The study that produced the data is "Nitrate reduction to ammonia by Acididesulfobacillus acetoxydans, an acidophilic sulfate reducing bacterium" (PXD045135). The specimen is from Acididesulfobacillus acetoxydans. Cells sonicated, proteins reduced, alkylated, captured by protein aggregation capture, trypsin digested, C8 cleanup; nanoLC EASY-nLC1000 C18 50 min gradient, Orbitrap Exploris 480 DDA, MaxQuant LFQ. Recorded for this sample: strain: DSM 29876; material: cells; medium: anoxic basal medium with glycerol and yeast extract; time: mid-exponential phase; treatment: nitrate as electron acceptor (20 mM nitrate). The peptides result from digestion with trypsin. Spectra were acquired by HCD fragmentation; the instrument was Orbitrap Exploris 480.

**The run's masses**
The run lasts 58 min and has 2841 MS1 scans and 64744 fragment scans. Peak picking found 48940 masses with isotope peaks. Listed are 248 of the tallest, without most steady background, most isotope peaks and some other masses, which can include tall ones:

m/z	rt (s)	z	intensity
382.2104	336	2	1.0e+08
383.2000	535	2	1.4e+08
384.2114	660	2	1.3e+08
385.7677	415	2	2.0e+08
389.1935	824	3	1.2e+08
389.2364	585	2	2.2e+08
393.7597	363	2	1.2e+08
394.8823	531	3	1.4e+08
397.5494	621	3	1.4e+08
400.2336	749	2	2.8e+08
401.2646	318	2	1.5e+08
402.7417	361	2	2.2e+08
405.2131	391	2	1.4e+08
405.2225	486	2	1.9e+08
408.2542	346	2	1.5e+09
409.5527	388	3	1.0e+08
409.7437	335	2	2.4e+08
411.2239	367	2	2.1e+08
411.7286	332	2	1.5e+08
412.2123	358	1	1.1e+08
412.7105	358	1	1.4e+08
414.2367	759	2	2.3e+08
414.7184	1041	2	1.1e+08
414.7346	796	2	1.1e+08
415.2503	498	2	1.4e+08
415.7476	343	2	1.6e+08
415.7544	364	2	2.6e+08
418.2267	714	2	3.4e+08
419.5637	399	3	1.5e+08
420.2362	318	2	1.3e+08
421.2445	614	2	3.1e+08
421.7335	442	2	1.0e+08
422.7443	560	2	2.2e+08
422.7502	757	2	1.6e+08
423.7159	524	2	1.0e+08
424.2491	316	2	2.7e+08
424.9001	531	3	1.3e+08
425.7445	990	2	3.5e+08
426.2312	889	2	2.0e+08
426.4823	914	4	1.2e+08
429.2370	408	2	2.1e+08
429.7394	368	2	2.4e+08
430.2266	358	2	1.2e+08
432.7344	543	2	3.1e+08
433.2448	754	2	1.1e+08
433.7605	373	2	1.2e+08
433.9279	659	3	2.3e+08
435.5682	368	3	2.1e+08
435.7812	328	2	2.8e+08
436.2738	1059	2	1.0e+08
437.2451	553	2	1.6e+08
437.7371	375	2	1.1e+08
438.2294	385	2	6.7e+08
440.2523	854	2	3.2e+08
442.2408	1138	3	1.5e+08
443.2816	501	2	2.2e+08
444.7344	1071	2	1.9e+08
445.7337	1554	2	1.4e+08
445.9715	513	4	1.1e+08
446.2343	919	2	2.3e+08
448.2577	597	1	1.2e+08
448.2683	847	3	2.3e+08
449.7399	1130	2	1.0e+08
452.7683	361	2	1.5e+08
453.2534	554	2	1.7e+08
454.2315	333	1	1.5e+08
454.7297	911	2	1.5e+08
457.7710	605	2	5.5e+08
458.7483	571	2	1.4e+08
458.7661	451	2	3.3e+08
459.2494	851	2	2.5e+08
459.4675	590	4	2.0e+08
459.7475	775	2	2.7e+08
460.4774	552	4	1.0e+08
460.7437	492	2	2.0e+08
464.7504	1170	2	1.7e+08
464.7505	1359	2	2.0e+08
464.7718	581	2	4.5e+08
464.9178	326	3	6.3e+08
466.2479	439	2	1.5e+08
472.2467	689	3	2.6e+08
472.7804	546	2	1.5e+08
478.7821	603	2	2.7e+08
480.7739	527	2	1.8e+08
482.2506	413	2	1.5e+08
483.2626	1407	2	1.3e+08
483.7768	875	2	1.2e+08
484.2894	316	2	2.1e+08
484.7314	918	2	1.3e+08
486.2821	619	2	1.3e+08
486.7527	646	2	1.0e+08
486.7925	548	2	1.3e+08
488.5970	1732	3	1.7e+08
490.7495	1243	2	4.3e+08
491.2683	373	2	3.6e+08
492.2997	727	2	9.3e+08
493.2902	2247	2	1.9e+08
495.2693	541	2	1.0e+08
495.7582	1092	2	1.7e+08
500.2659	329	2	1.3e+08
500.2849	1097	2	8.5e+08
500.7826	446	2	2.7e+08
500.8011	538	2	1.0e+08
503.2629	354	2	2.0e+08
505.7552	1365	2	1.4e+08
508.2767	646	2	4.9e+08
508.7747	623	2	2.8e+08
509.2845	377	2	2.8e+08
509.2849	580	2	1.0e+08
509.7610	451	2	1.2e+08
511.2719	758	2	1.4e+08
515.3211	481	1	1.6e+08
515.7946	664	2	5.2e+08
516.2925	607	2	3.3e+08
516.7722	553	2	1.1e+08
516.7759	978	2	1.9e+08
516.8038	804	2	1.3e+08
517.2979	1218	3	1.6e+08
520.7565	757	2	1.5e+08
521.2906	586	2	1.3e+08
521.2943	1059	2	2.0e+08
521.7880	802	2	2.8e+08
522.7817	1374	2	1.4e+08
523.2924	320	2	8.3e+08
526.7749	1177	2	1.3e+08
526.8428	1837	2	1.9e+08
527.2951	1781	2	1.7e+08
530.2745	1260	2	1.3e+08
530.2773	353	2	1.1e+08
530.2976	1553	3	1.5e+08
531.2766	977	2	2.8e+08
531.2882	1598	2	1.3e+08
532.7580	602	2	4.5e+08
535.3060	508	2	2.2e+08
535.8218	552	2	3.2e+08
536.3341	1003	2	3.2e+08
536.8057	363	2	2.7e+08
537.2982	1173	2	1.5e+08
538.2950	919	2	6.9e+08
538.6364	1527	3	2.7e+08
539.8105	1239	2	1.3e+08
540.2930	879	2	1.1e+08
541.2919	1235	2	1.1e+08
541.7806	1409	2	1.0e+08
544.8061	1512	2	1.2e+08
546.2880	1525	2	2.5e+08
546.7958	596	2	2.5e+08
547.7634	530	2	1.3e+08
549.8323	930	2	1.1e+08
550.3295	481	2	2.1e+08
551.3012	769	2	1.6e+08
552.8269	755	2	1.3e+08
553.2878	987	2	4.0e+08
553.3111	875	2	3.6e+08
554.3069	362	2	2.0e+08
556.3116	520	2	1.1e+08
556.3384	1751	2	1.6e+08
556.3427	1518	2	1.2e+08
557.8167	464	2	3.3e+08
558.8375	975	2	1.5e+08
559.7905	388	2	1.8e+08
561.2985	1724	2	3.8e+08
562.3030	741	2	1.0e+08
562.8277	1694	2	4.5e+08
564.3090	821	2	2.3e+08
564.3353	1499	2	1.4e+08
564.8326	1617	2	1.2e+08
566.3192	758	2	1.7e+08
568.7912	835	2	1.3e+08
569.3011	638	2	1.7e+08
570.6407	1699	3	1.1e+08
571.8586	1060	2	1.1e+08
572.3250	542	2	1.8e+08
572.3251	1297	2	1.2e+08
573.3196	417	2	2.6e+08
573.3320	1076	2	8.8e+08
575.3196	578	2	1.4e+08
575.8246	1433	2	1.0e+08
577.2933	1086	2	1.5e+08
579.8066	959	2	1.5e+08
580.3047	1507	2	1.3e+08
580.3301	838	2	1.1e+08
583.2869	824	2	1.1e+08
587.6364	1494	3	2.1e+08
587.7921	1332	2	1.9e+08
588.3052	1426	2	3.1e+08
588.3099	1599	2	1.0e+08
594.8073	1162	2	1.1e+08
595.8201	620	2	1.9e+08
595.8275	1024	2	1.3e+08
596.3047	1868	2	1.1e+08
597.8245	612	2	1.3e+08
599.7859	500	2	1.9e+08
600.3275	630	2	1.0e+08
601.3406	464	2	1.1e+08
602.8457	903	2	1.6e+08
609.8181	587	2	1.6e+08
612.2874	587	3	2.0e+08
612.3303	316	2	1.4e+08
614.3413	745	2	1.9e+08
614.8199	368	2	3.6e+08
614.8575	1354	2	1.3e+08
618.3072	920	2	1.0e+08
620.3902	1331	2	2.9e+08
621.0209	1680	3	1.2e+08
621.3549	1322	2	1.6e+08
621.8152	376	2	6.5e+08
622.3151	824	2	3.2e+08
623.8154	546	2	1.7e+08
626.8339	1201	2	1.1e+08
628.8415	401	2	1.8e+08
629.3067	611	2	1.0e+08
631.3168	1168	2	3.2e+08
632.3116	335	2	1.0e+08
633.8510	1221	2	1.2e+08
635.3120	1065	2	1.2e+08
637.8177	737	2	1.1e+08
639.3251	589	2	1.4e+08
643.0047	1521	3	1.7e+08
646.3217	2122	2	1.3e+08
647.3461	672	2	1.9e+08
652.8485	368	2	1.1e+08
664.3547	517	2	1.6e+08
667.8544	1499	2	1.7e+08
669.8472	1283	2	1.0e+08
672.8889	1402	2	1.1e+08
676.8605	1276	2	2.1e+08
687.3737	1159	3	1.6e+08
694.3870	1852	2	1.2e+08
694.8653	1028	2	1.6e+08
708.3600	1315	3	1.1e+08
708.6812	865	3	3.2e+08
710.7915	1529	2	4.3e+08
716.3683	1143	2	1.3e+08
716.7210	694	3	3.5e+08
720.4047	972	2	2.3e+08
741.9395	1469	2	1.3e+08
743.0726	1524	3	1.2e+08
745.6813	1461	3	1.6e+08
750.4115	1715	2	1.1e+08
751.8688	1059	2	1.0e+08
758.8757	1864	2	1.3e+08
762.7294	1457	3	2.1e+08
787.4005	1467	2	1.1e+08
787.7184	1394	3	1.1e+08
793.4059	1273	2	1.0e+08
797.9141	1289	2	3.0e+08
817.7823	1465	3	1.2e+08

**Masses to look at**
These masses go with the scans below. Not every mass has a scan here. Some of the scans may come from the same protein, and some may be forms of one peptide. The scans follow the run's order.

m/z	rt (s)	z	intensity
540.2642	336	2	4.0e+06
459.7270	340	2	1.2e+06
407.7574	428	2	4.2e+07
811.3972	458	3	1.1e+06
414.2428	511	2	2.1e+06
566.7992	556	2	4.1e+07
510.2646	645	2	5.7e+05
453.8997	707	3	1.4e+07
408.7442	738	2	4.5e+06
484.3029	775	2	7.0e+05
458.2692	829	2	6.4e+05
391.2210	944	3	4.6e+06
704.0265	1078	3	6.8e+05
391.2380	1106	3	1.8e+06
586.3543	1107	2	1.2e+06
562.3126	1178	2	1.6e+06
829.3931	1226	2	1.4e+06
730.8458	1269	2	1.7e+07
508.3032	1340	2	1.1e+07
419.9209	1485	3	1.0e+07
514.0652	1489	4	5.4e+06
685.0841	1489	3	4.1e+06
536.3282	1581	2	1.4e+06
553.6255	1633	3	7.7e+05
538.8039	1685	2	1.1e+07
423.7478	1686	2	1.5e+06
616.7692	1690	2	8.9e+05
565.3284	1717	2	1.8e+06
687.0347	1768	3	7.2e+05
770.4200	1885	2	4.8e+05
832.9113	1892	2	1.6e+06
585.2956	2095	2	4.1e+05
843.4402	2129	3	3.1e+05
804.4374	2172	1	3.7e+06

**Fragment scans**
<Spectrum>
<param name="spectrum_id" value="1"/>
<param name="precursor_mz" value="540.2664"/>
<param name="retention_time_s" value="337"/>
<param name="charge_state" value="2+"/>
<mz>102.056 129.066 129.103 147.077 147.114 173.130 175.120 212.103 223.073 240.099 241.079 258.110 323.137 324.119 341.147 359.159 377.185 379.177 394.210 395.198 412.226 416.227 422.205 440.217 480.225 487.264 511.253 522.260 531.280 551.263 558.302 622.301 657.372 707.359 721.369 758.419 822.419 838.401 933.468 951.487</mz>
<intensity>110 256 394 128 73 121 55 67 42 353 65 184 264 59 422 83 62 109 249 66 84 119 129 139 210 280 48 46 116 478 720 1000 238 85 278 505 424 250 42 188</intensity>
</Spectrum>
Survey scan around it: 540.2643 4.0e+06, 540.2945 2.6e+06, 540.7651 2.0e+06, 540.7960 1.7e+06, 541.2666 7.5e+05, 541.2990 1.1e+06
Peptide matches:
- EQTVAATGM[+15.9949]R (confident, 99%)
Source protein: Cobalt-precorrin-3B C(17)-methyltransferase (DEACI_2577, A0A8S0XC25)
Annotation:
y6+	622.301
y6-CH4SO+	558.302
y8-CH4SO+	758.419
y5+	551.263
y8+	822.419
b3-H2O+	341.147
b2-H2O+	240.099
y5-CH4SO+	487.264
y7+	721.369
y7-CH4SO+	657.372
y4+	480.225
b2+	258.110
b4-H2O+	440.217
y4-CH4SO+	416.227
a1+	102.056
y3+	379.177
b3+	359.159
y1+	175.120
b5-H2O+	511.253

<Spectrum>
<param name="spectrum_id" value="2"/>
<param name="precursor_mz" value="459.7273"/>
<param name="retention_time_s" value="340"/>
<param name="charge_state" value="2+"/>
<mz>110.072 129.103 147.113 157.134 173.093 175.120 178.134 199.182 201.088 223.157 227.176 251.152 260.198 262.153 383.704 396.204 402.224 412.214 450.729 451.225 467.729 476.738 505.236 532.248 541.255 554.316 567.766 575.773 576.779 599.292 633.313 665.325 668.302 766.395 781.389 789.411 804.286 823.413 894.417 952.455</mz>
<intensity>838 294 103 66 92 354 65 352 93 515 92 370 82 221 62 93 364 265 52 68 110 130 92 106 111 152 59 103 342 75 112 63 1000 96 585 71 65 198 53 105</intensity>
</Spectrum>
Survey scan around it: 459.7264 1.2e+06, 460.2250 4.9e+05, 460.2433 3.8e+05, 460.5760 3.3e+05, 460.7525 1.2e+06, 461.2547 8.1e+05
Peptide matches:
- HLYNESR (confident, 99%)
Source protein: ABC transporter (DEACI_0957, A0A8S0XW73)
Annotation:
y5+	668.302
imm(H)	110.072
y6+	781.389
a2+	223.157
b2+	251.152
y1+	175.120
y2+	262.153
b3-H2O+	396.204
y4+	505.236

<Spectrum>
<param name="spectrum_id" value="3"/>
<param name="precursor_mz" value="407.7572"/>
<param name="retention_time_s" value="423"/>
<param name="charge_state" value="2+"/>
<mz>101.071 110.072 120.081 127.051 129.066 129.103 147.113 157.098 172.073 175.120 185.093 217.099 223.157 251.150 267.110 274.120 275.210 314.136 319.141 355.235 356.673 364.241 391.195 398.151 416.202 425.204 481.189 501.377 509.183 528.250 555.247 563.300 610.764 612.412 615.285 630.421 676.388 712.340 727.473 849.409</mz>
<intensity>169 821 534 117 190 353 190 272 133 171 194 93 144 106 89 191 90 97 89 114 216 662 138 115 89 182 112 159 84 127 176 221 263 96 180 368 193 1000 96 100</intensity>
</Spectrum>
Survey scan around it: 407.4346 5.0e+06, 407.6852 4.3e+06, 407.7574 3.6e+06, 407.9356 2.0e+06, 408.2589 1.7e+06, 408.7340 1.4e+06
Peptide matches:
- SPELLKK (confident, 99%)
Source protein: RsbT co-antagonist protein RsbRD, N-terminal domain (DEACI_0671, A0A8S0WED7)
Annotation:
y6++	364.241
y5+	630.421
y1-H2O+	129.103
a2+	157.098
b2+	185.093
y1+	147.113
y4+	501.377
y6-H2O++	355.235
b3+	314.136
y6+	727.473
y5-H2O+	612.412
y2+	275.210

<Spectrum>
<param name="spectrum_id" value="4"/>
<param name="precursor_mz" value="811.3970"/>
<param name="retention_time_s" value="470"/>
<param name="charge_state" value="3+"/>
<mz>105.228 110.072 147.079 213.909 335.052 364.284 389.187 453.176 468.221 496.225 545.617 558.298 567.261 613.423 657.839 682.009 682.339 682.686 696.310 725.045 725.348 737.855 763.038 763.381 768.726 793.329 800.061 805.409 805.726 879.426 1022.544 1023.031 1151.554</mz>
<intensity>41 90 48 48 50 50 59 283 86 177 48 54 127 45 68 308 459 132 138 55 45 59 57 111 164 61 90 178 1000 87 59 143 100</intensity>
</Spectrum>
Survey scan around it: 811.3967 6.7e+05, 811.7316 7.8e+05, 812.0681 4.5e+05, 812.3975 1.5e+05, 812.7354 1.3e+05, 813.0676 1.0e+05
Peptide matches:
- ISGFNRPGERAEENRKSDQNQ (possible, 60%)
Source protein: RsbT co-antagonist protein RsbRD, N-terminal domain (DEACI_0671, A0A8S0WED7), if the peptide is right
Annotation:
precursor-NH3+++	805.726
y20-NH3++	1151.554
y15++	879.426
b12++	657.839
y12++	737.855
y1+	147.079

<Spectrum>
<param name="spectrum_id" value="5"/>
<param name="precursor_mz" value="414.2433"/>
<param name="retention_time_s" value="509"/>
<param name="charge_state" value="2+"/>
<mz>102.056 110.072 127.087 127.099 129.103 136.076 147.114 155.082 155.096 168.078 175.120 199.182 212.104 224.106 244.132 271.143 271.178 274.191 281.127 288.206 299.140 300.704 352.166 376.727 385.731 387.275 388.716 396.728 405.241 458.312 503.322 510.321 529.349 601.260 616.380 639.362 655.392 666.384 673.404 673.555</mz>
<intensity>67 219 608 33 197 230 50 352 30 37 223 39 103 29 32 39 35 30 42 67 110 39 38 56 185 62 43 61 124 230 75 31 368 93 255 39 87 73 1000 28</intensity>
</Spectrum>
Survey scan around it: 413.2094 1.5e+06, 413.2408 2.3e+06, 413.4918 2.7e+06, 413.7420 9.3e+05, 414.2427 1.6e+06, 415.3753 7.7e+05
Peptide matches:
- GPGSAAVIR (confident, 99%)
Source protein: Cobalt-precorrin-3B C(17)-methyltransferase (DEACI_2577, A0A8S0XC25)
Annotation:
y7+	673.404
a2+	127.087
y5+	529.349
b2+	155.082
y6+	616.380
y4+	458.312
y1+	175.120
y8++	385.731
precursor-H2O++	405.241
b4+	299.140
b3+	212.104
y7-H2O+	655.392
y2+	288.206
y3+	387.275
y8-H2O++	376.727
b4-H2O+	281.127
a4+	271.143
b5-H2O+	352.166
y2-NH3+	271.178

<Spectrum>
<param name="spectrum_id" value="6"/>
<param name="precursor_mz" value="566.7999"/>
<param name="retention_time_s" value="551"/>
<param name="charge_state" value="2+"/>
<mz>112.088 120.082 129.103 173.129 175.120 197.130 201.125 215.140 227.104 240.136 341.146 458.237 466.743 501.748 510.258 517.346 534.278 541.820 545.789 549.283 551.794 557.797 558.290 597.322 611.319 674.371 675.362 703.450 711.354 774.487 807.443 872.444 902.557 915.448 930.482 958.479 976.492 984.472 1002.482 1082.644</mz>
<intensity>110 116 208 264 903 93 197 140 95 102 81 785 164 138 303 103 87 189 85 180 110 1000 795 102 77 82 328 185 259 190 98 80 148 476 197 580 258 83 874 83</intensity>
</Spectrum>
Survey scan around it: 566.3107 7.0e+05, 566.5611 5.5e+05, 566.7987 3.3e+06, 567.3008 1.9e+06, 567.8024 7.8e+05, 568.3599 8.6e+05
Peptide matches:
- ISGFNRPGER (probable, 90%)
Source protein: RsbT co-antagonist protein RsbRD, N-terminal domain (DEACI_0671, A0A8S0WED7)
Annotation:
precursor-H2O++	557.797
y1+	175.120
y9-NH3+	1002.482
precursor-NH3++	558.290
y4+	458.237
b9+	958.479
y8-NH3+	915.448
b6+	675.362
y9++	510.258
a2+	173.129
y6-NH3+	711.354
b2+	201.125
a9+	930.482
y8++	466.743
y9-NH3++	501.748
imm(F)	120.082
imm(R-NH3)	112.088
y5-NH3+	597.322
b3-H2O+	240.136

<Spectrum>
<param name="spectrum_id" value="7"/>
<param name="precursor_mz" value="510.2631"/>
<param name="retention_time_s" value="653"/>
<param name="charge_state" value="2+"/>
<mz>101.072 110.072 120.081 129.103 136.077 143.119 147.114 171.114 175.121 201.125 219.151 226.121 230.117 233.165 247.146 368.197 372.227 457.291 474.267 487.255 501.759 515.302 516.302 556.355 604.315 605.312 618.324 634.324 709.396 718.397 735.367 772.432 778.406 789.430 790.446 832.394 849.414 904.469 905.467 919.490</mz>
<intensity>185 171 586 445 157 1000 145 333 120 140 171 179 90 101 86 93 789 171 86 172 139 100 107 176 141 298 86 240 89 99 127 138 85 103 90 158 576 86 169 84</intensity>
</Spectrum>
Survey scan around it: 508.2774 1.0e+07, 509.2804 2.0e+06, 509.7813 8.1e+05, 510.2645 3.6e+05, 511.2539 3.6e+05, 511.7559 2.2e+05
Peptide matches:
- AVNTFDPQK (confident, 99%)
Source protein: RNA polymerase sigma factor (DEACI_0181, A0A8S0X6Y0)
Annotation:
a2+	143.119
y3+	372.227
imm(F)	120.081
y7+	849.414
y1-H2O+	129.103
b2+	171.114
y5+	634.324
imm(Q)	101.072
int(PQ)	226.121
y4+	487.255
y7-NH3+	832.394
y1+	147.114
precursor-NH3++	501.759
y6+	735.367
b4-H2O+	368.197

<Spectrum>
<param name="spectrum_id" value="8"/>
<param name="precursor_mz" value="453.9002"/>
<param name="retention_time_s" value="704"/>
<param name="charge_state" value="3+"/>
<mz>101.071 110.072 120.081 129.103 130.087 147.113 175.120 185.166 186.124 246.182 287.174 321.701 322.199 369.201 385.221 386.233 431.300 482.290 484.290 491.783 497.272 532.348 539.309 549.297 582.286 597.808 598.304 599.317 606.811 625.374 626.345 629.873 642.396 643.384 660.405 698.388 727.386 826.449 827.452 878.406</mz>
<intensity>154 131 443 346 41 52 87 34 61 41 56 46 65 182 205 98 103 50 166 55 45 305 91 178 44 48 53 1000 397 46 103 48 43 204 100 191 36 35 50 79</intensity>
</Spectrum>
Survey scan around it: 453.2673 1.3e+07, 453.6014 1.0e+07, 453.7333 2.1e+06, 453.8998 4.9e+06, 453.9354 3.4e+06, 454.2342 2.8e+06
Peptide matches:
- FDDRVTSGLGHR (confident, 99%)
Source protein: Acetolactate synthase (DEACI_2331, A0A8S0WP40)
Annotation:
imm(F)	120.081
y11++	606.811
y3+	369.201
y10++	549.297
imm(H)	110.072
y6+	626.345
y5+	539.309
y1+	175.120
b8+	878.406
y9++	491.783
y11-NH3++	598.304
y4+	482.290
y11-H2O++	597.808
y7+	727.386
y8+	826.449
Another precursor seems to contribute: RIDVDVQTGKVK, charge 3, m/z 453.27; its peaks: y1+ 147.113, y2+ 246.182, b3+ 385.221, y4+ 431.300, b4+ 484.290, y5+ 532.348, b5+ 599.317, y6+ 660.405, b6+ 698.388

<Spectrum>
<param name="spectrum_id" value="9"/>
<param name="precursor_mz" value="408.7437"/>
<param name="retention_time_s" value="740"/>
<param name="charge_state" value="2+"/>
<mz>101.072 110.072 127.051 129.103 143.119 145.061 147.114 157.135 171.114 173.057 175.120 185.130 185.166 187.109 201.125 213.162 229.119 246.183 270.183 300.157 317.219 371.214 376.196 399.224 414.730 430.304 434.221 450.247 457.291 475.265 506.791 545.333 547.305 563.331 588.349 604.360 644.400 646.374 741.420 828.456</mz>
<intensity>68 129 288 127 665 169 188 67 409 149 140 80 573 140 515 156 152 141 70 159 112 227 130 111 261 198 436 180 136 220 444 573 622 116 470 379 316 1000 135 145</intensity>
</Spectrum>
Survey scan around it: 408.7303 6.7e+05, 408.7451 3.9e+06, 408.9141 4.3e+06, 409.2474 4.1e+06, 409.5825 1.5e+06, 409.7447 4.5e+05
Peptide matches:
- AVVIMQR (probable, 85%)
Source protein: Chemotaxis protein CheA (DEACI_0275, A0A8S0VYF8)
Annotation:
y5+	646.374
a2+	143.119
y4+	547.305
y3+	434.221
b2+	171.114
y1+	175.120
b3+	270.183
imm(Q)	101.072
Another precursor seems to contribute: VILASHFGRPK, charge 3, m/z 408.91; its peaks: y1+ 147.114, b2+ 213.162, y4+ 457.291, y5+ 604.360, y6+ 741.420, y7+ 828.456

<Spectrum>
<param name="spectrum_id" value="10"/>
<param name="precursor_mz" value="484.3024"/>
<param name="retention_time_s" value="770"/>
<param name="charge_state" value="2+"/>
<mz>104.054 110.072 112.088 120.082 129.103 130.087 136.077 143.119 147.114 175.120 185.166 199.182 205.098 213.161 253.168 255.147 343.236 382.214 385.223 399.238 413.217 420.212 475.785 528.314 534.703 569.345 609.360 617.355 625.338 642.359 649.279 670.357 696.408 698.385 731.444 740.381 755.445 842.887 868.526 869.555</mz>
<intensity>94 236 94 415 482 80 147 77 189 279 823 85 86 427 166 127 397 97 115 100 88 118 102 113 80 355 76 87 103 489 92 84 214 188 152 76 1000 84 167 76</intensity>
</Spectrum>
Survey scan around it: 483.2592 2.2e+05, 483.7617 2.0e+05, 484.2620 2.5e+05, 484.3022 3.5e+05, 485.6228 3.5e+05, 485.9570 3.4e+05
Peptide matches:
- VLLNGQPVK (confident, 99%)
Source protein: ABC transporter (DEACI_0957, A0A8S0XW73)
Annotation:
y7+	755.445
a2+	185.166
y6+	642.359
y1-H2O+	129.103
b2+	213.161
y3+	343.236
y1+	147.114
y8+	868.526
y5+	528.314
y6-NH3+	625.338
precursor-NH3++	475.785
int(LNGQ)	413.217
y1-NH3+	130.087

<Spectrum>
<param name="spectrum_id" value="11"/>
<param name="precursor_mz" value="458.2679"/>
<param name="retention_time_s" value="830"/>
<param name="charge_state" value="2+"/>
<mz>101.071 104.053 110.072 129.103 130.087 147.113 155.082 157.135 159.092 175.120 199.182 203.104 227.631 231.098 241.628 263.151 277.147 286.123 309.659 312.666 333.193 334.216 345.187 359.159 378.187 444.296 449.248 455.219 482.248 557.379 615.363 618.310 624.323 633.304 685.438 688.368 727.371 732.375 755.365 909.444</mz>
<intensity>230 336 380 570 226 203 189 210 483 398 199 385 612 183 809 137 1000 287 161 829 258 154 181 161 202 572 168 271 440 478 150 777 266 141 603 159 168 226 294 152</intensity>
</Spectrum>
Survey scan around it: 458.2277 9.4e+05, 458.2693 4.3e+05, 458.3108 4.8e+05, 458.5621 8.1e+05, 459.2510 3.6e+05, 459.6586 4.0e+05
Peptide matches:
- TEQIGVIR (confident, 99%)
Source protein: Cobalt-precorrin-3B C(17)-methyltransferase (DEACI_2577, A0A8S0XC25)
Annotation:
y6+	685.438
y4+	444.296
y5+	557.379
y1+	175.120
a2+	203.104
b4-NH3+	455.219
imm(Q)	101.071
b2+	231.098
b3+	359.159
Another precursor seems to contribute: RTSHAAMPGMWK, charge 3, m/z 458.23; its peaks: y1+ 147.113, y2+ 333.193, b3+ 345.187, b4+ 482.248, y5+ 618.310, b6+ 624.323, b7+ 755.365, b9+ 909.444

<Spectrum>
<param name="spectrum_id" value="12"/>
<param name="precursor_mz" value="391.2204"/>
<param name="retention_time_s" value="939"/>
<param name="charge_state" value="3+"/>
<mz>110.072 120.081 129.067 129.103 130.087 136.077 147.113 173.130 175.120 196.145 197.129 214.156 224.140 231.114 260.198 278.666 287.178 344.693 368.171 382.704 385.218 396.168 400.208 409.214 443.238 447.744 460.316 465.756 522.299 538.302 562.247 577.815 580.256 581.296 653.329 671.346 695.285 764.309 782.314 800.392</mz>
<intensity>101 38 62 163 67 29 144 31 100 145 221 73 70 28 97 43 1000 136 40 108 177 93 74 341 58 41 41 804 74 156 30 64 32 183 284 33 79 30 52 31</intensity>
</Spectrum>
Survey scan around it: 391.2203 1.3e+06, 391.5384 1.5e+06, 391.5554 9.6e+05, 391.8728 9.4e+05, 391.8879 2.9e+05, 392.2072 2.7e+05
Peptide matches:
- QILEDIRER (confident, 99%)
Source protein: Acetolactate synthase (DEACI_2331, A0A8S0WP40)
Annotation:
y4++	287.178
y7++	465.756
y6++	409.214
b5-H2O+	581.296
precursor-H2O+++	385.218
y5++	344.693
y1+	175.120
y8++	522.299
y6-H2O++	400.208
a2+	214.156
b2-H2O+	224.140
y3-NH3+	443.238
y4-NH3++	278.666
y5-NH3+	671.346
y6-NH3+	800.392

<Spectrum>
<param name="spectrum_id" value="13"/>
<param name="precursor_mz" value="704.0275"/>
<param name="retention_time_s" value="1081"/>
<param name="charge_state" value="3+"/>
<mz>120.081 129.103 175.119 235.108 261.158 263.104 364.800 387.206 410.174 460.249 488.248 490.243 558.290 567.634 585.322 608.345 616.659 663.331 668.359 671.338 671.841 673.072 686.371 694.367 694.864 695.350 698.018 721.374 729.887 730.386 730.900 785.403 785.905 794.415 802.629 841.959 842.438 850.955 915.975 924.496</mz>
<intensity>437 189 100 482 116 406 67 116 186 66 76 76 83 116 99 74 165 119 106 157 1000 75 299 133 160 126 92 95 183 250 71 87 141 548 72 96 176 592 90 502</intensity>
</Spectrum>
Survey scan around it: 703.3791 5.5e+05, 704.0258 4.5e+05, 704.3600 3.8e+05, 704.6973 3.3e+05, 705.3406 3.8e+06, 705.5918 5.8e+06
Peptide matches:
- DFFLEAGDRDKVKEAQNK (probable, 90%)
Source protein: Chemotaxis protein CheA (DEACI_0275, A0A8S0VYF8)
Annotation:
y15++	850.955
y14++	794.415
y16++	924.496
a2+	235.108
imm(F)	120.081
b2+	263.104
y13++ isotope	730.386
y1-H2O+	129.103
b3+	410.174
y13++	729.887
y15-NH3++	842.438
y16+++	616.659
y12++ isotope	694.864
y14-NH3++	785.905
y12++	694.367
y15+++	567.634
y2+	261.158
y15-H2O++	841.959
y13-NH3++	721.374
precursor-H2O+++	698.018
y16-NH3++	915.975
y14-H2O++	785.403
y10++	608.345
y4+	460.249

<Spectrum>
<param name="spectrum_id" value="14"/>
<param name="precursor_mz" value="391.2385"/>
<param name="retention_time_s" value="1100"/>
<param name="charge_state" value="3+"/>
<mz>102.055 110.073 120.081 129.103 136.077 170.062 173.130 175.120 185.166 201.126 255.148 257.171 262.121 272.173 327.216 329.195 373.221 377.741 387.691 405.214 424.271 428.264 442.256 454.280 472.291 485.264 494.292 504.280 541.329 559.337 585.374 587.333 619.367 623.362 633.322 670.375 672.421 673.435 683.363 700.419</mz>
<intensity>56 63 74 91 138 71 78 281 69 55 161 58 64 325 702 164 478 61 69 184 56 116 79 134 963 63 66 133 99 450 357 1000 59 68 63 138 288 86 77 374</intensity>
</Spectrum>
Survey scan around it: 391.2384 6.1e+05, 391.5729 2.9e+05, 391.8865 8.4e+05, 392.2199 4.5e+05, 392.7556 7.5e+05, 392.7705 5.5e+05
Peptide matches:
- RLGPYLVTPR (confident, 99%)
Source protein: Cobalt-precorrin-3B C(17)-methyltransferase (DEACI_2577, A0A8S0XC25)
Annotation:
b5+	587.333
y4+	472.291
b3+	327.216
y3+	373.221
a5+	559.337
b6+	700.419
y5+	585.374
y2+	272.173
a6+	672.421
y1+	175.120
y2-NH3+	255.148
imm(Y)	136.077
y4-H2O+	454.280
b8-NH3++	442.256
int(VT-CO)	173.130
b4+	424.271
int(VT)	201.126
Another precursor seems to contribute: WRVVEVTER, charge 3, m/z 391.89; its peaks: y3+ 405.214, y4+ 504.280, b4+ 541.329, y5+ 633.322, b5+ 670.375

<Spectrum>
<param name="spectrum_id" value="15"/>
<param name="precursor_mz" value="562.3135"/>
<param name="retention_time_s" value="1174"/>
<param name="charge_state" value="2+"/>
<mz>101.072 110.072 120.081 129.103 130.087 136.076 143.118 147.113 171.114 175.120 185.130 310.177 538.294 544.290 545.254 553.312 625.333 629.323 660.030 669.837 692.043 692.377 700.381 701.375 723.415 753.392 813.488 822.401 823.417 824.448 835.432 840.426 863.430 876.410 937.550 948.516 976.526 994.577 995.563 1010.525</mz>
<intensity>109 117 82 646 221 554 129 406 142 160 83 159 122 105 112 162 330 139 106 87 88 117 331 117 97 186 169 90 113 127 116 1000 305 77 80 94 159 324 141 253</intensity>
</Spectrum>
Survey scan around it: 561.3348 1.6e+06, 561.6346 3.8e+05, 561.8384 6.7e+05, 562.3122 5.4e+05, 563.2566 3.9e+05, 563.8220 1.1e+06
Peptide matches:
- LGISQSYISR (confident, 99%)
Source protein: RNA polymerase sigma factor (DEACI_0181, A0A8S0X6Y0)
Annotation:
y7+	840.426
imm(Y)	136.076
y5+	625.333
y9+	1010.525
y6+	753.392
y1+	175.120
b2+	171.114
a2+	143.118
imm(Q)	101.072

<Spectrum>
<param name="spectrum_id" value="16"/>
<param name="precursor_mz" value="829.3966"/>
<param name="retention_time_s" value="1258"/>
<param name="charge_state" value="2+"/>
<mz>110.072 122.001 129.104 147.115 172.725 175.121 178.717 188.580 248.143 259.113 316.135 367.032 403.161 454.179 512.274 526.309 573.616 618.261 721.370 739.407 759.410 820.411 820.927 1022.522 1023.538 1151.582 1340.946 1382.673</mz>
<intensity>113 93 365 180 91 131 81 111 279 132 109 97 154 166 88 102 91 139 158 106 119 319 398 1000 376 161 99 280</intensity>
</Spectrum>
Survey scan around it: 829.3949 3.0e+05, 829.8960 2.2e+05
Peptide matches: no reliable match

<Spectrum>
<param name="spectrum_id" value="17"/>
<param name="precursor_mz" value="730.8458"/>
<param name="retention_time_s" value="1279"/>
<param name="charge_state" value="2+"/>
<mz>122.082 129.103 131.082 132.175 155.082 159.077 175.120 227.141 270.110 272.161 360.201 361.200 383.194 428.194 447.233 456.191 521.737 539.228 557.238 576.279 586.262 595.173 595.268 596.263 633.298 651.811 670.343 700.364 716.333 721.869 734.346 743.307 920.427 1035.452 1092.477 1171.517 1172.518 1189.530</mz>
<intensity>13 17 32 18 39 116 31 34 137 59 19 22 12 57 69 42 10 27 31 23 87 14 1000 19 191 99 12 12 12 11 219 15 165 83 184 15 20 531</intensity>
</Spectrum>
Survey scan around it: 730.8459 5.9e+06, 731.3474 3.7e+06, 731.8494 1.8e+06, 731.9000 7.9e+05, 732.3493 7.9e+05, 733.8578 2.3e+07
Peptide matches:
- SALPGDWTGESGQR (confident, 99%)
Source protein: RsbT co-antagonist protein RsbRD, N-terminal domain (DEACI_0671, A0A8S0WED7)
Annotation:
y11++	595.268
y11+	1189.530
y7+	734.346
y6+	633.298
y10+	1092.477
y8+	920.427
int(PGD)	270.110
b2+	159.077
y12++	651.811
y11-H2O++	586.262
y9+	1035.452
y4+	447.233
b3+	272.161
int(PGDW)	456.191
int(PG)	155.082
a2+	131.082
y1+	175.120
int(PGDWT)	557.238
y5+	576.279
y11-H2O+ isotope	1172.518
y3+	360.201
y11-H2O+	1171.517
int(LPGD)	383.194
y7-H2O+	716.333

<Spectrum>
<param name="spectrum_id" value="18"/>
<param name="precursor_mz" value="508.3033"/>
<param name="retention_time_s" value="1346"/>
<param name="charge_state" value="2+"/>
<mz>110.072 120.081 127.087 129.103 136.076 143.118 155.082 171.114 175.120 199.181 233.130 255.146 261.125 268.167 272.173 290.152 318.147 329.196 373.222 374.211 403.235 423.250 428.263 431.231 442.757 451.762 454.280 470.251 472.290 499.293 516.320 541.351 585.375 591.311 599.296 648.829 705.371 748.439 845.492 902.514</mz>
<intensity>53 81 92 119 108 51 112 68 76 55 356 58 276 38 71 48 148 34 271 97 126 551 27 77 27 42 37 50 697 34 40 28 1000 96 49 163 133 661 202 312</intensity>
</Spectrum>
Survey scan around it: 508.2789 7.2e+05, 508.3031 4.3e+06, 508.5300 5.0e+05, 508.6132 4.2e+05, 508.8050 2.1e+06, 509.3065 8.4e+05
Compared with scan 14, this peptide measures about 156.10 Da lighter. Recurring here: that scan's y1+, y2+, y3+, y4+ and y5+. Moved by the same mass: that scan's b3+ to 171.114 (b2+ here), b4+ to 268.167 (b3+ here), b5+ to 431.231 (b4+ here).
Peptide matches:
- LGPYLVTPR (confident, 99%)
Source protein: Cobalt-precorrin-3B C(17)-methyltransferase (DEACI_2577, A0A8S0XC25)
Annotation:
y5+	585.375
y4+	472.290
y6+	748.439
y7++	423.250
int(PY-CO)	233.130
y8+	902.514
int(PY)	261.125
y3+	373.222
y7+	845.492
int(GPY)	318.147
a4+	403.235
int(GP)	155.082
imm(Y)	136.076
int(PYL)	374.211
int(GP-CO)	127.087
b4+	431.231
y1+	175.120
y2+	272.173
b2+	171.114
y2-NH3+	255.146
a2+	143.118
y8++	451.762
b3+	268.167
y4-H2O+	454.280
precursor-H2O++	499.293
y8-H2O++	442.757

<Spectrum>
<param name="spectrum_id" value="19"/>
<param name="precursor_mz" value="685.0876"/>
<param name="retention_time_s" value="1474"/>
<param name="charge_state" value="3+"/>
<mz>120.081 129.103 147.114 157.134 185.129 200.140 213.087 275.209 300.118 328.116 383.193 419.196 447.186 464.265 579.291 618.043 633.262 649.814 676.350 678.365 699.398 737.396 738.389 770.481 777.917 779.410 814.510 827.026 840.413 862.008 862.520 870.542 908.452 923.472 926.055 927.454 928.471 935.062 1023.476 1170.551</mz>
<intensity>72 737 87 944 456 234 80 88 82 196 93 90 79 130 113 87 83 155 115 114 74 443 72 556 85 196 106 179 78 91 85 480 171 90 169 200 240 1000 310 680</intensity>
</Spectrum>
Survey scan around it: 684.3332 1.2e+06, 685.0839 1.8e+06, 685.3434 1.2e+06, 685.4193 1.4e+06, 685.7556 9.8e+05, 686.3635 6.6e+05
Peptide matches:
- AIESIGAILDKKSPELLKK (probable, 90%)
Source protein: RsbT co-antagonist protein RsbRD, N-terminal domain (DEACI_0671, A0A8S0WED7)
Annotation:
y17++	935.062
a2+	157.134
y1-H2O+	129.103
y14++	770.481
y16++	870.542
b2+	185.129
y15++	827.026
y17-H2O++	926.055
y7+	814.510
b4-H2O+	383.193
y2+	275.209
y1+	147.114
Another precursor seems to contribute: AKFDETVDAAFR, charge 2, m/z 685.34; its peaks: b2+ 200.140, y4+ 464.265, y5+ 579.291, y6+ 678.365, y7+ 779.410, y8+ 908.452, y9+ 1023.476, y10+ 1170.551

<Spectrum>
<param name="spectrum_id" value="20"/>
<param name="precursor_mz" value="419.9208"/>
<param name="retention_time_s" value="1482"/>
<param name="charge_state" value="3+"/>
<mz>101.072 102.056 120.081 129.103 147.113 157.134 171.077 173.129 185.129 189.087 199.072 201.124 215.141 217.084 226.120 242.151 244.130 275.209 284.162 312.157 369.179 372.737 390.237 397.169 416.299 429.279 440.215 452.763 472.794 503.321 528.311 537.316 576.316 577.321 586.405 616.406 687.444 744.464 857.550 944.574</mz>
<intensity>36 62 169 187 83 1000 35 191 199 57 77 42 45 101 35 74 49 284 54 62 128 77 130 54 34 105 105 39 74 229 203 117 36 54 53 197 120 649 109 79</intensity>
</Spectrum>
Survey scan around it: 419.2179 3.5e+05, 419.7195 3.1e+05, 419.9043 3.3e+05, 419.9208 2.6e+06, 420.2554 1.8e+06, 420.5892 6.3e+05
Against scan 19, the neutral mass is about 795.50 Da lighter. The peaks in common include scan 19's b2+, y1+ and y2+. Shifted by that mass, divided by the ion's charge: scan 19's y14++ to 372.737 (y7++ here), y15++ to 429.279 (y8++ here), y16++ to 472.794 (y9++ here), y17++ to 537.316 (y10++ here).
Peptide matches:
- AIESIGAILDKK (confident, 99%)
Source protein: RsbT co-antagonist protein RsbRD, N-terminal domain (DEACI_0671, A0A8S0WED7)
Annotation:
a2+	157.134
y7+	744.464
y2+	275.209
y4+	503.321
y10-H2O++	528.311
b2+	185.129
y5+	616.406
int(SI-CO)	173.129
y1-H2O+	129.103
y3+	390.237
y6+	687.444
y10++	537.316
y8+	857.550
y8++	429.279
int(ES)	217.084
y1+	147.113
y9+	944.574
y7++	372.737
int(ES-H2O)	199.072
int(IGA)	242.151
y9++	472.794
imm(E)	102.056
int(ES-CO)	189.087
int(DK)	244.130
int(SI)	201.124

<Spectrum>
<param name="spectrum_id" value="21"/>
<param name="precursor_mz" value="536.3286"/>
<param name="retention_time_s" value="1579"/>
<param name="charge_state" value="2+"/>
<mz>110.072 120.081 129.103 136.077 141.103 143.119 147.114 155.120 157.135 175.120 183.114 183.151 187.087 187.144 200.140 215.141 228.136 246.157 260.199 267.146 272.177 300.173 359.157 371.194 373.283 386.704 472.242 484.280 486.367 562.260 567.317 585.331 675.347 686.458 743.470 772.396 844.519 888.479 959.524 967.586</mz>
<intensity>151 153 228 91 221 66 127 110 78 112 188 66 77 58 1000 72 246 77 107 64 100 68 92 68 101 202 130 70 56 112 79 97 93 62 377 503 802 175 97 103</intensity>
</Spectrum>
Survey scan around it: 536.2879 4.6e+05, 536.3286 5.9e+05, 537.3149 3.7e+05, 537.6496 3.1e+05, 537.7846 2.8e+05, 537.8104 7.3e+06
Peptide matches:
- NLTGAEILLK (confident, 99%)
Source protein: Acetolactate synthase (DEACI_2331, A0A8S0WP40)
Annotation:
a2+	200.140
y8+	844.519
y7+	743.470
b2+	228.136
y1-H2O+	129.103
y1+	147.114
y2+	260.199
y3+	373.283
int(TGAE)	359.157
int(LT)	215.141
int(GAEI)	371.194
int(LT-CO)	187.144
y4+	486.367

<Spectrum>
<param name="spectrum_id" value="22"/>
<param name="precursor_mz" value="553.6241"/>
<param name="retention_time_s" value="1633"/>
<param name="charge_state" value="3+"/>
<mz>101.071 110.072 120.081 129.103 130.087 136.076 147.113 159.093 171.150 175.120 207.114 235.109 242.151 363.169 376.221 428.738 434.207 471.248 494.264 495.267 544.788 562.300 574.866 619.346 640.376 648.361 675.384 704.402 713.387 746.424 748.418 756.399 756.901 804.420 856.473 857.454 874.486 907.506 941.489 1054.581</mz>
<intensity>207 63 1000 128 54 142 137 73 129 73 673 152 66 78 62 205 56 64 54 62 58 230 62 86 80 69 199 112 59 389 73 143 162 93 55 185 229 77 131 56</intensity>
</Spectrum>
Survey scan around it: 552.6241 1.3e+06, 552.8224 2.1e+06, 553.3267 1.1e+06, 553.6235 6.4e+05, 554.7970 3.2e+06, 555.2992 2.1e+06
Peptide matches:
- FSEIQLHANPDFLK (confident, 99%)
Source protein: Acetolactate synthase (DEACI_2331, A0A8S0WP40)
Annotation:
imm(F)	120.081
a2+	207.114
imm(Q)	101.071
y13++ isotope	756.901
b2+	235.109
y13++	756.399
y1+	147.113
y8+	941.489
y1-H2O+	129.103
y7+	804.420
y5+	619.346
y11++	648.361
int(IQ)	242.151
y8++	471.248
imm(H)	110.072
y9+	1054.581
y1-NH3+	130.087

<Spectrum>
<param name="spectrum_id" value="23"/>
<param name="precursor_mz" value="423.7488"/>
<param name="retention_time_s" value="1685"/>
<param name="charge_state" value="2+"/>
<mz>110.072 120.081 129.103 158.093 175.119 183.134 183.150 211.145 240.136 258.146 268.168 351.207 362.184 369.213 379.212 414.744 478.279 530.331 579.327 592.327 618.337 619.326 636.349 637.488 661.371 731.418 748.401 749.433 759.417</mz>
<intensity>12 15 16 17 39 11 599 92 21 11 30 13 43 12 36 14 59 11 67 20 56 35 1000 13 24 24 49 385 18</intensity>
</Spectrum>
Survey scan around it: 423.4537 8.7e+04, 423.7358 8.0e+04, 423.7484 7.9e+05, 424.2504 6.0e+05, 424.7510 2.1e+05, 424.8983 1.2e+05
Peptide matches:
- PIGTVFGR (confident, 99%)
Source protein: Chemotaxis protein CheA (DEACI_0275, A0A8S0VYF8)
Annotation:
y6+	636.349
a2+	183.150
y7+	749.433
b2+	211.145
y5+	579.327
y4+	478.279
y6-H2O+	618.337
y3-NH3+	362.184
y1+	175.119
y3+	379.212
y6-NH3+	619.326
b3+	268.168
y7-H2O+	731.418
int(GTV-H2O)	240.136
y1-NH3+	158.093
imm(F)	120.081
precursor-H2O++	414.744
b4-H2O+	351.207
b4+	369.213
int(GTV)	258.146

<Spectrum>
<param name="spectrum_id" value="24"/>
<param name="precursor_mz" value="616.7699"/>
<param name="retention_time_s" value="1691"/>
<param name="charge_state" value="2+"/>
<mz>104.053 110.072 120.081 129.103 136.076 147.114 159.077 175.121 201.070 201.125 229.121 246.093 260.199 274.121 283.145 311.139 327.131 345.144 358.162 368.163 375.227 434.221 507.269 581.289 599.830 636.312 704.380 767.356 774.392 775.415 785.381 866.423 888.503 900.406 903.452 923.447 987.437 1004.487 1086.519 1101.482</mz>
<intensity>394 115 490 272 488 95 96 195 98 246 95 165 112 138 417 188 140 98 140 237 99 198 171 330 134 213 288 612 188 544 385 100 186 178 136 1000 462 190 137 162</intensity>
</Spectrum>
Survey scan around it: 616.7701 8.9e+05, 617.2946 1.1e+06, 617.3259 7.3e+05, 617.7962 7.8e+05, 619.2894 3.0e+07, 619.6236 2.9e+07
Peptide matches:
- MNSDGFFGAMR (confident, 99%)
Source protein: RNA polymerase sigma factor (DEACI_0181, A0A8S0X6Y0)
Annotation:
imm(F)	120.081
y9+	987.437
imm(M)	104.053
y7+	785.381
y5+	581.289
y4+	434.221
y1+	175.121
y8+	900.406
b2+	246.093
y10+	1101.482
Another precursor seems to contribute: FYGVMEGQFR, charge 2, m/z 617.29; its peaks: b2+ 311.139, b3+ 368.163, y4+ 507.269, y5+ 636.312, y6+ 767.356, y7+ 866.423, y8+ 923.447

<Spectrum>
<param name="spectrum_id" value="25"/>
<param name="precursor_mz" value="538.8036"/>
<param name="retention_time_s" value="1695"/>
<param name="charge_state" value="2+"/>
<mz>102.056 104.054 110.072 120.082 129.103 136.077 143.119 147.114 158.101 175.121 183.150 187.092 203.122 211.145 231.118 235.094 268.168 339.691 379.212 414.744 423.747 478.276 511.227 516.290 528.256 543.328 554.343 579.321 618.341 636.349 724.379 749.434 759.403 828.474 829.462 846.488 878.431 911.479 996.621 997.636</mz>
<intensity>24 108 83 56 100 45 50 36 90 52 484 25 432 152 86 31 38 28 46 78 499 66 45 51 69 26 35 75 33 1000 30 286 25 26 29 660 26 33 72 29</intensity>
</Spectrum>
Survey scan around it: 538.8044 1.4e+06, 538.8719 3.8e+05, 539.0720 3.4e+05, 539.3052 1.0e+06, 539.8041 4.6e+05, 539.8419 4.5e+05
Against scan 23, this peptide measures about 230.11 Da heavier. The two peak together, so the shorter may have broken off the longer in the ion source. Shared peaks include that scan's y1+, y3+, y4+, y5+, y6+ and y7+.
Peptide matches:
- MVPIGTVFGR (confident, 99%)
Source protein: Chemotaxis protein CheA (DEACI_0275, A0A8S0VYF8)
Annotation:
y6+	636.349
y8+	846.488
y8++	423.747
int(PI-CO)	183.150
a2+	203.122
y7+	749.434
int(PI)	211.145
imm(M)	104.054
b2+	231.118
y8-H2O++	414.744
y5+	579.321
y4+	478.276
imm(F)	120.082
y1+	175.121
y3+	379.212
int(PIG)	268.168
y6-H2O+	618.341
y8-NH3+	829.462
y8-H2O+	828.474

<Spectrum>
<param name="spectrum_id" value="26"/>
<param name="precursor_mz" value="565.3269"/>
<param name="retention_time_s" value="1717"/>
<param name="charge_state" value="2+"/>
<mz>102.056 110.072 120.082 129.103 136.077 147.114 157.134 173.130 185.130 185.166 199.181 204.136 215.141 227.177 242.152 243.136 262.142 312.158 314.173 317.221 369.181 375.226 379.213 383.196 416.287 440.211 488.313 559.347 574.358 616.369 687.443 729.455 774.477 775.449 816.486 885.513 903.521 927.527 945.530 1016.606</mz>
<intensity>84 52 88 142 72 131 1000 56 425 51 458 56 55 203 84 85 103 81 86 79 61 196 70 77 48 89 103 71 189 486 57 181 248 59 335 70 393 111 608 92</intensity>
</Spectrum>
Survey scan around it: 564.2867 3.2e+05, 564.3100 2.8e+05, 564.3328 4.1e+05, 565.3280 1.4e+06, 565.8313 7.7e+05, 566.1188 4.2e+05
Compared with scan 20, this peptide measures about 128.10 Da lighter. Shared peaks include that scan's b2+ and y1+. Shifted by that mass: scan 20's y3+ to 262.142 (y2+ here), y4+ to 375.226 (y3+ here), y5+ to 488.313 (y4+ here), y6+ to 559.347 (y5+ here), y7+ to 616.369 (y6+ here).
Peptide matches:
- AIESIGAILDK (confident, 99%)
Source protein: RsbT co-antagonist protein RsbRD, N-terminal domain (DEACI_0671, A0A8S0WED7)
Annotation:
a2+	157.134
y9+	945.530
y6+	616.369
int(IL-CO)	199.181
b2+	185.130
y8+	816.486
int(IL)	227.177
y3+	375.226
y7+	729.455
y1-H2O+	129.103
y1+	147.114
y9-H2O+	927.527
y2+	262.142
y4+	488.313
b3+	314.173
int(IE)	243.136
int(IGA)	242.152
imm(E)	102.056
b4-H2O+	383.196
y5+	559.347
int(IE-CO)	215.141

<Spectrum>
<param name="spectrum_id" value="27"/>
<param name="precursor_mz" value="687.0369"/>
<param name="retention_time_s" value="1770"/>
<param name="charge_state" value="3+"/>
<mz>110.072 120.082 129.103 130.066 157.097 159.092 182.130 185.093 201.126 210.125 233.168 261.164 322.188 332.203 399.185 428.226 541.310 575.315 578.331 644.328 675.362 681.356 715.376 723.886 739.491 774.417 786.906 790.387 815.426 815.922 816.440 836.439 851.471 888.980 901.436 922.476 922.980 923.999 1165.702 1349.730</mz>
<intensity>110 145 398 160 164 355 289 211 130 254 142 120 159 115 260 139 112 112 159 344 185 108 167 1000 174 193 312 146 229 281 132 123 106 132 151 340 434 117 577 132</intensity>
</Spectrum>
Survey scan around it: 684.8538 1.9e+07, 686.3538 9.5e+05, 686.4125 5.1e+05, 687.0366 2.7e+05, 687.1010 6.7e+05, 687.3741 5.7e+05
Peptide matches:
- SPVDITPPQLALHDLGEEK (probable, 90%)
Source protein: Flagellar motor switch FliN/Type III secretion HrcQb (DEACI_0262, A0A8S0X717)
Annotation:
y13++	723.886
y1-H2O+	129.103
y8-H2O+	922.476
b4+	399.185
b2+	185.093
y14++	774.417
y12++	675.362
y13-NH3++	715.376
a2+	157.097
y2-NH3++	130.066
int(ALH)	322.188
y12+	1349.730
y5+	575.315
imm(H)	110.072
precursor-NH3+++	681.356

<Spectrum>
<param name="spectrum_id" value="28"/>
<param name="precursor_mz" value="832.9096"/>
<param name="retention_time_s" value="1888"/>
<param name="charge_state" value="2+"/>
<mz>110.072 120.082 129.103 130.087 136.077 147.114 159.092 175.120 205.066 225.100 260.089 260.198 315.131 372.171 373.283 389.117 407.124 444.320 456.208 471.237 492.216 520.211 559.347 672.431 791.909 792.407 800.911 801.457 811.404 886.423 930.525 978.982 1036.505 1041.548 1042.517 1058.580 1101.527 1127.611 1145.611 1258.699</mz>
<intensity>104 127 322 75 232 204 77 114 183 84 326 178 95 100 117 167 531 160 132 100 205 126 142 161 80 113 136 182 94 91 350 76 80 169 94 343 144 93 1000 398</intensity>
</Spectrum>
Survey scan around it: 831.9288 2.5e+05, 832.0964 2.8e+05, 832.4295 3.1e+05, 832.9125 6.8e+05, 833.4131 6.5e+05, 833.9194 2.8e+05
Peptide matches:
- SDGM[+15.9949]LSQEEIDALLK (confident, 99%)
Source protein: Flagellar motor switch FliN/Type III secretion HrcQb (DEACI_0262, A0A8S0X717)
Annotation:
y10+	1145.611
b4+	407.124
y11+	1258.699
y8+	930.525
y9+	1058.580
b3+	260.089
y1-H2O+	129.103
a5+	492.216
y1+	147.114
int(GM[+15.9949])	205.066
y2+	260.198
y9-NH3+	1041.548
b4-H2O+	389.117
y6+	672.431
y4+	444.320
y5+	559.347
precursor-CH4SO++	800.911
b5-CH4SO+	456.208
b5+	520.211
y3+	373.283
y10-H2O+	1127.611
y1-NH3+	130.087

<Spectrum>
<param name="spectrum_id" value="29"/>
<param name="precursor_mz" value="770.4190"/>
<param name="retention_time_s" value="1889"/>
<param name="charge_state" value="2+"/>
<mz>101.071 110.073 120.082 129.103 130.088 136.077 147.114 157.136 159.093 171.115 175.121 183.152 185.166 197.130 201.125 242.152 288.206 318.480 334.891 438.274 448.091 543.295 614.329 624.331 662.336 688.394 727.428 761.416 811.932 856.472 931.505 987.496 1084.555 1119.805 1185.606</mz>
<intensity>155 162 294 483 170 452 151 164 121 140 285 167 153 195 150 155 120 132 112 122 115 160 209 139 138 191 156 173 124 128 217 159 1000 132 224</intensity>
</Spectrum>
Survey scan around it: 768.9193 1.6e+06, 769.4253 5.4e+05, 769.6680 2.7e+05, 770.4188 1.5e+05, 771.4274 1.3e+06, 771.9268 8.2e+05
Peptide matches:
- AGLLTPMELPENVR (probable, 90%)
Source protein: DGTPase (DEACI_1290, A0A8S0W5T7)
Annotation:
y9+	1084.555
y1+	175.121
y10+	1185.606
y5+	614.329
precursor-H2O++	761.416
y8+	987.496
a2+	101.071
b3+	242.152
b5-H2O+	438.274

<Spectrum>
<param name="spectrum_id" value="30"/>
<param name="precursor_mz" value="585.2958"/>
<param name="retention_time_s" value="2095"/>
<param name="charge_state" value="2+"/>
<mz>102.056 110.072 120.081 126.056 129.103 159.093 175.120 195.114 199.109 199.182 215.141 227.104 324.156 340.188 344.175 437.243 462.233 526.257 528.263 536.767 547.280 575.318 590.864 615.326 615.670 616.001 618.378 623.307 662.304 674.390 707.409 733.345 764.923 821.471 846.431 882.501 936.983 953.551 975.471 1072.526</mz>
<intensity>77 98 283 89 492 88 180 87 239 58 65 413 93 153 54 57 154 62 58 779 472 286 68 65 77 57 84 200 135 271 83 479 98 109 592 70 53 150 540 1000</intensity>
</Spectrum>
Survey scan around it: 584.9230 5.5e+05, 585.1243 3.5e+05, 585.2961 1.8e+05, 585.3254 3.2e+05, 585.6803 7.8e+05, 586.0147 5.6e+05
Peptide matches:
- PPEIADWWR (confident, 99%)
Source protein: Acetolactate synthase (DEACI_2331, A0A8S0WP40)
Annotation:
y8+	1072.526
y8++	536.767
y6+	846.431
y7+	975.471
y5+	733.345
y3+	547.280
int(PE)	227.104
int(PE-CO)	199.109
b6+	623.307
y1+	175.120
int(PEI)	340.188
y4+	662.304
b3+	324.156
imm(W)	159.093
b2+	195.114
imm(E)	102.056
int(PEIAD)	526.257
b4+	437.243
y2-NH3+	344.175

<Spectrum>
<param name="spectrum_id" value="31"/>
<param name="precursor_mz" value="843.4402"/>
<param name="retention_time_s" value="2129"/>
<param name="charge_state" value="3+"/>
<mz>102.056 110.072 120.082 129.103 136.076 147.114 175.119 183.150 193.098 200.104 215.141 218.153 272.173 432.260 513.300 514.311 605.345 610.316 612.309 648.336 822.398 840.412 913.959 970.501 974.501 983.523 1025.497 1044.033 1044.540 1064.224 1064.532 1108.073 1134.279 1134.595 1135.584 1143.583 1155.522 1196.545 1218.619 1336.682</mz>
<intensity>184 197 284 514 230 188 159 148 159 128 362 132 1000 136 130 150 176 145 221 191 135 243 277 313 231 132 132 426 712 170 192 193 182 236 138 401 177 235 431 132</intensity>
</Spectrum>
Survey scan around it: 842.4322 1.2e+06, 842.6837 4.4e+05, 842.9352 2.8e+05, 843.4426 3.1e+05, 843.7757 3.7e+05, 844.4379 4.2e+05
Peptide matches:
- EIAQFIFRPGFSTADTVTDISGR (probable, 90%)
Source protein: Chemotaxis protein CheA (DEACI_0275, A0A8S0VYF8)
Annotation:
y19++ isotope	1044.540
y19++	1044.033
y21++	1143.583
a2+	215.141
y18++	970.501
imm(F)	120.082
y17++	913.959
y16++	840.412
y21-H2O++	1134.595
y20++	1108.073
y6+	648.336
a1+	102.056
y1+	175.119
int(IFRP)	514.311
y4+	432.260

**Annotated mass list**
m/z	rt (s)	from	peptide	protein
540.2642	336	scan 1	EQTVAATGM[+15.9949]R	Cobalt-precorrin-3B C(17)-methyltransferase (A0A8S0XC25)
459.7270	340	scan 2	HLYNESR	ABC transporter (A0A8S0XW73)
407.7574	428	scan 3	SPELLKK	RsbT co-antagonist protein RsbRD, N-terminal domain (A0A8S0WED7)
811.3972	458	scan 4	ISGFNRPGERAEENRKSDQNQ (uncertain)	RsbT co-antagonist protein RsbRD, N-terminal domain (A0A8S0WED7), if the peptide is right
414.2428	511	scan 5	GPGSAAVIR	Cobalt-precorrin-3B C(17)-methyltransferase (A0A8S0XC25)
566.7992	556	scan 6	ISGFNRPGER	RsbT co-antagonist protein RsbRD, N-terminal domain (A0A8S0WED7)
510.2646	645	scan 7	AVNTFDPQK	RNA polymerase sigma factor (A0A8S0X6Y0)
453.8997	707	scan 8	FDDRVTSGLGHR	Acetolactate synthase (A0A8S0WP40)
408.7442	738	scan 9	AVVIMQR	Chemotaxis protein CheA (A0A8S0VYF8)
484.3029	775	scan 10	VLLNGQPVK	ABC transporter (A0A8S0XW73)
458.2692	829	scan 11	TEQIGVIR	Cobalt-precorrin-3B C(17)-methyltransferase (A0A8S0XC25)
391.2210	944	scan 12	QILEDIRER	Acetolactate synthase (A0A8S0WP40)
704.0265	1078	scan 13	DFFLEAGDRDKVKEAQNK	Chemotaxis protein CheA (A0A8S0VYF8)
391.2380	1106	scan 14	RLGPYLVTPR	Cobalt-precorrin-3B C(17)-methyltransferase (A0A8S0XC25)
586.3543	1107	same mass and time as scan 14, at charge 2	RLGPYLVTPR	Cobalt-precorrin-3B C(17)-methyltransferase (A0A8S0XC25)
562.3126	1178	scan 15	LGISQSYISR	RNA polymerase sigma factor (A0A8S0X6Y0)
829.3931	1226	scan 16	unlabelled	-
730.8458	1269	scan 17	SALPGDWTGESGQR	RsbT co-antagonist protein RsbRD, N-terminal domain (A0A8S0WED7)
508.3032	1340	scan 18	LGPYLVTPR	Cobalt-precorrin-3B C(17)-methyltransferase (A0A8S0XC25)
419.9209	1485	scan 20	AIESIGAILDKK	RsbT co-antagonist protein RsbRD, N-terminal domain (A0A8S0WED7)
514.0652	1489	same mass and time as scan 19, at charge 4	AIESIGAILDKKSPELLKK	RsbT co-antagonist protein RsbRD, N-terminal domain (A0A8S0WED7)
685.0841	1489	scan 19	AIESIGAILDKKSPELLKK	RsbT co-antagonist protein RsbRD, N-terminal domain (A0A8S0WED7)
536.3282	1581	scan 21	NLTGAEILLK	Acetolactate synthase (A0A8S0WP40)
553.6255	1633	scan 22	FSEIQLHANPDFLK	Acetolactate synthase (A0A8S0WP40)
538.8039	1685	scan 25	MVPIGTVFGR	Chemotaxis protein CheA (A0A8S0VYF8)
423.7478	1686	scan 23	PIGTVFGR	Chemotaxis protein CheA (A0A8S0VYF8)
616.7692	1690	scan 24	MNSDGFFGAMR	RNA polymerase sigma factor (A0A8S0X6Y0)
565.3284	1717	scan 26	AIESIGAILDK	RsbT co-antagonist protein RsbRD, N-terminal domain (A0A8S0WED7)
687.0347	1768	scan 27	SPVDITPPQLALHDLGEEK	Flagellar motor switch FliN/Type III secretion HrcQb (A0A8S0X717)
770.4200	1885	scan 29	AGLLTPMELPENVR	DGTPase (A0A8S0W5T7)
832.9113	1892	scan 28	SDGM[+15.9949]LSQEEIDALLK	Flagellar motor switch FliN/Type III secretion HrcQb (A0A8S0X717)
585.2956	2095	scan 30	PPEIADWWR	Acetolactate synthase (A0A8S0WP40)
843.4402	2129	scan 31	EIAQFIFRPGFSTADTVTDISGR	Chemotaxis protein CheA (A0A8S0VYF8)
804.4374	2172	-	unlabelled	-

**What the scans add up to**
- Scans 1, 5, 11, 14 and 18: 5 peptides of Cobalt-precorrin-3B C(17)-methyltransferase (DEACI_2577, A0A8S0XC25). These scans cover residues 31-40, 154-161, 183-191 and 216-225 of its 229 residues.
- Scans 2 and 10: 2 peptides of ABC transporter (DEACI_0957, A0A8S0XW73). These scans cover residues 116-122 and 311-319 of its 496 residues.
- Scans 3, 6, 17, 19, 20 and 26: 6 peptides of RsbT co-antagonist protein RsbRD, N-terminal domain (DEACI_0671, A0A8S0WED7). These scans cover residues 2-20, 106-119 and 157-166 of its 177 residues. Scan 4 may belong here too.
- Scans 7, 15 and 24: 3 peptides of RNA polymerase sigma factor (DEACI_0181, A0A8S0X6Y0). These scans cover residues 1-11, 105-113 and 220-229 of its 246 residues.
- Scans 8, 12, 21, 22 and 30: 5 peptides of Acetolactate synthase (DEACI_2331, A0A8S0WP40). These scans cover residues 17-26, 293-304, 337-345, 348-356 and 495-508 of its 568 residues.
- Scans 9, 13, 23, 25 and 31: 5 peptides of Chemotaxis protein CheA (DEACI_0275, A0A8S0VYF8). These scans cover residues 199-216, 238-244, 413-422 and 537-559 of its 735 residues.
- Scans 27 and 28: 2 peptides of Flagellar motor switch FliN/Type III secretion HrcQb (DEACI_0262, A0A8S0X717). These scans cover residues 2-16 and 160-178 of its 436 residues.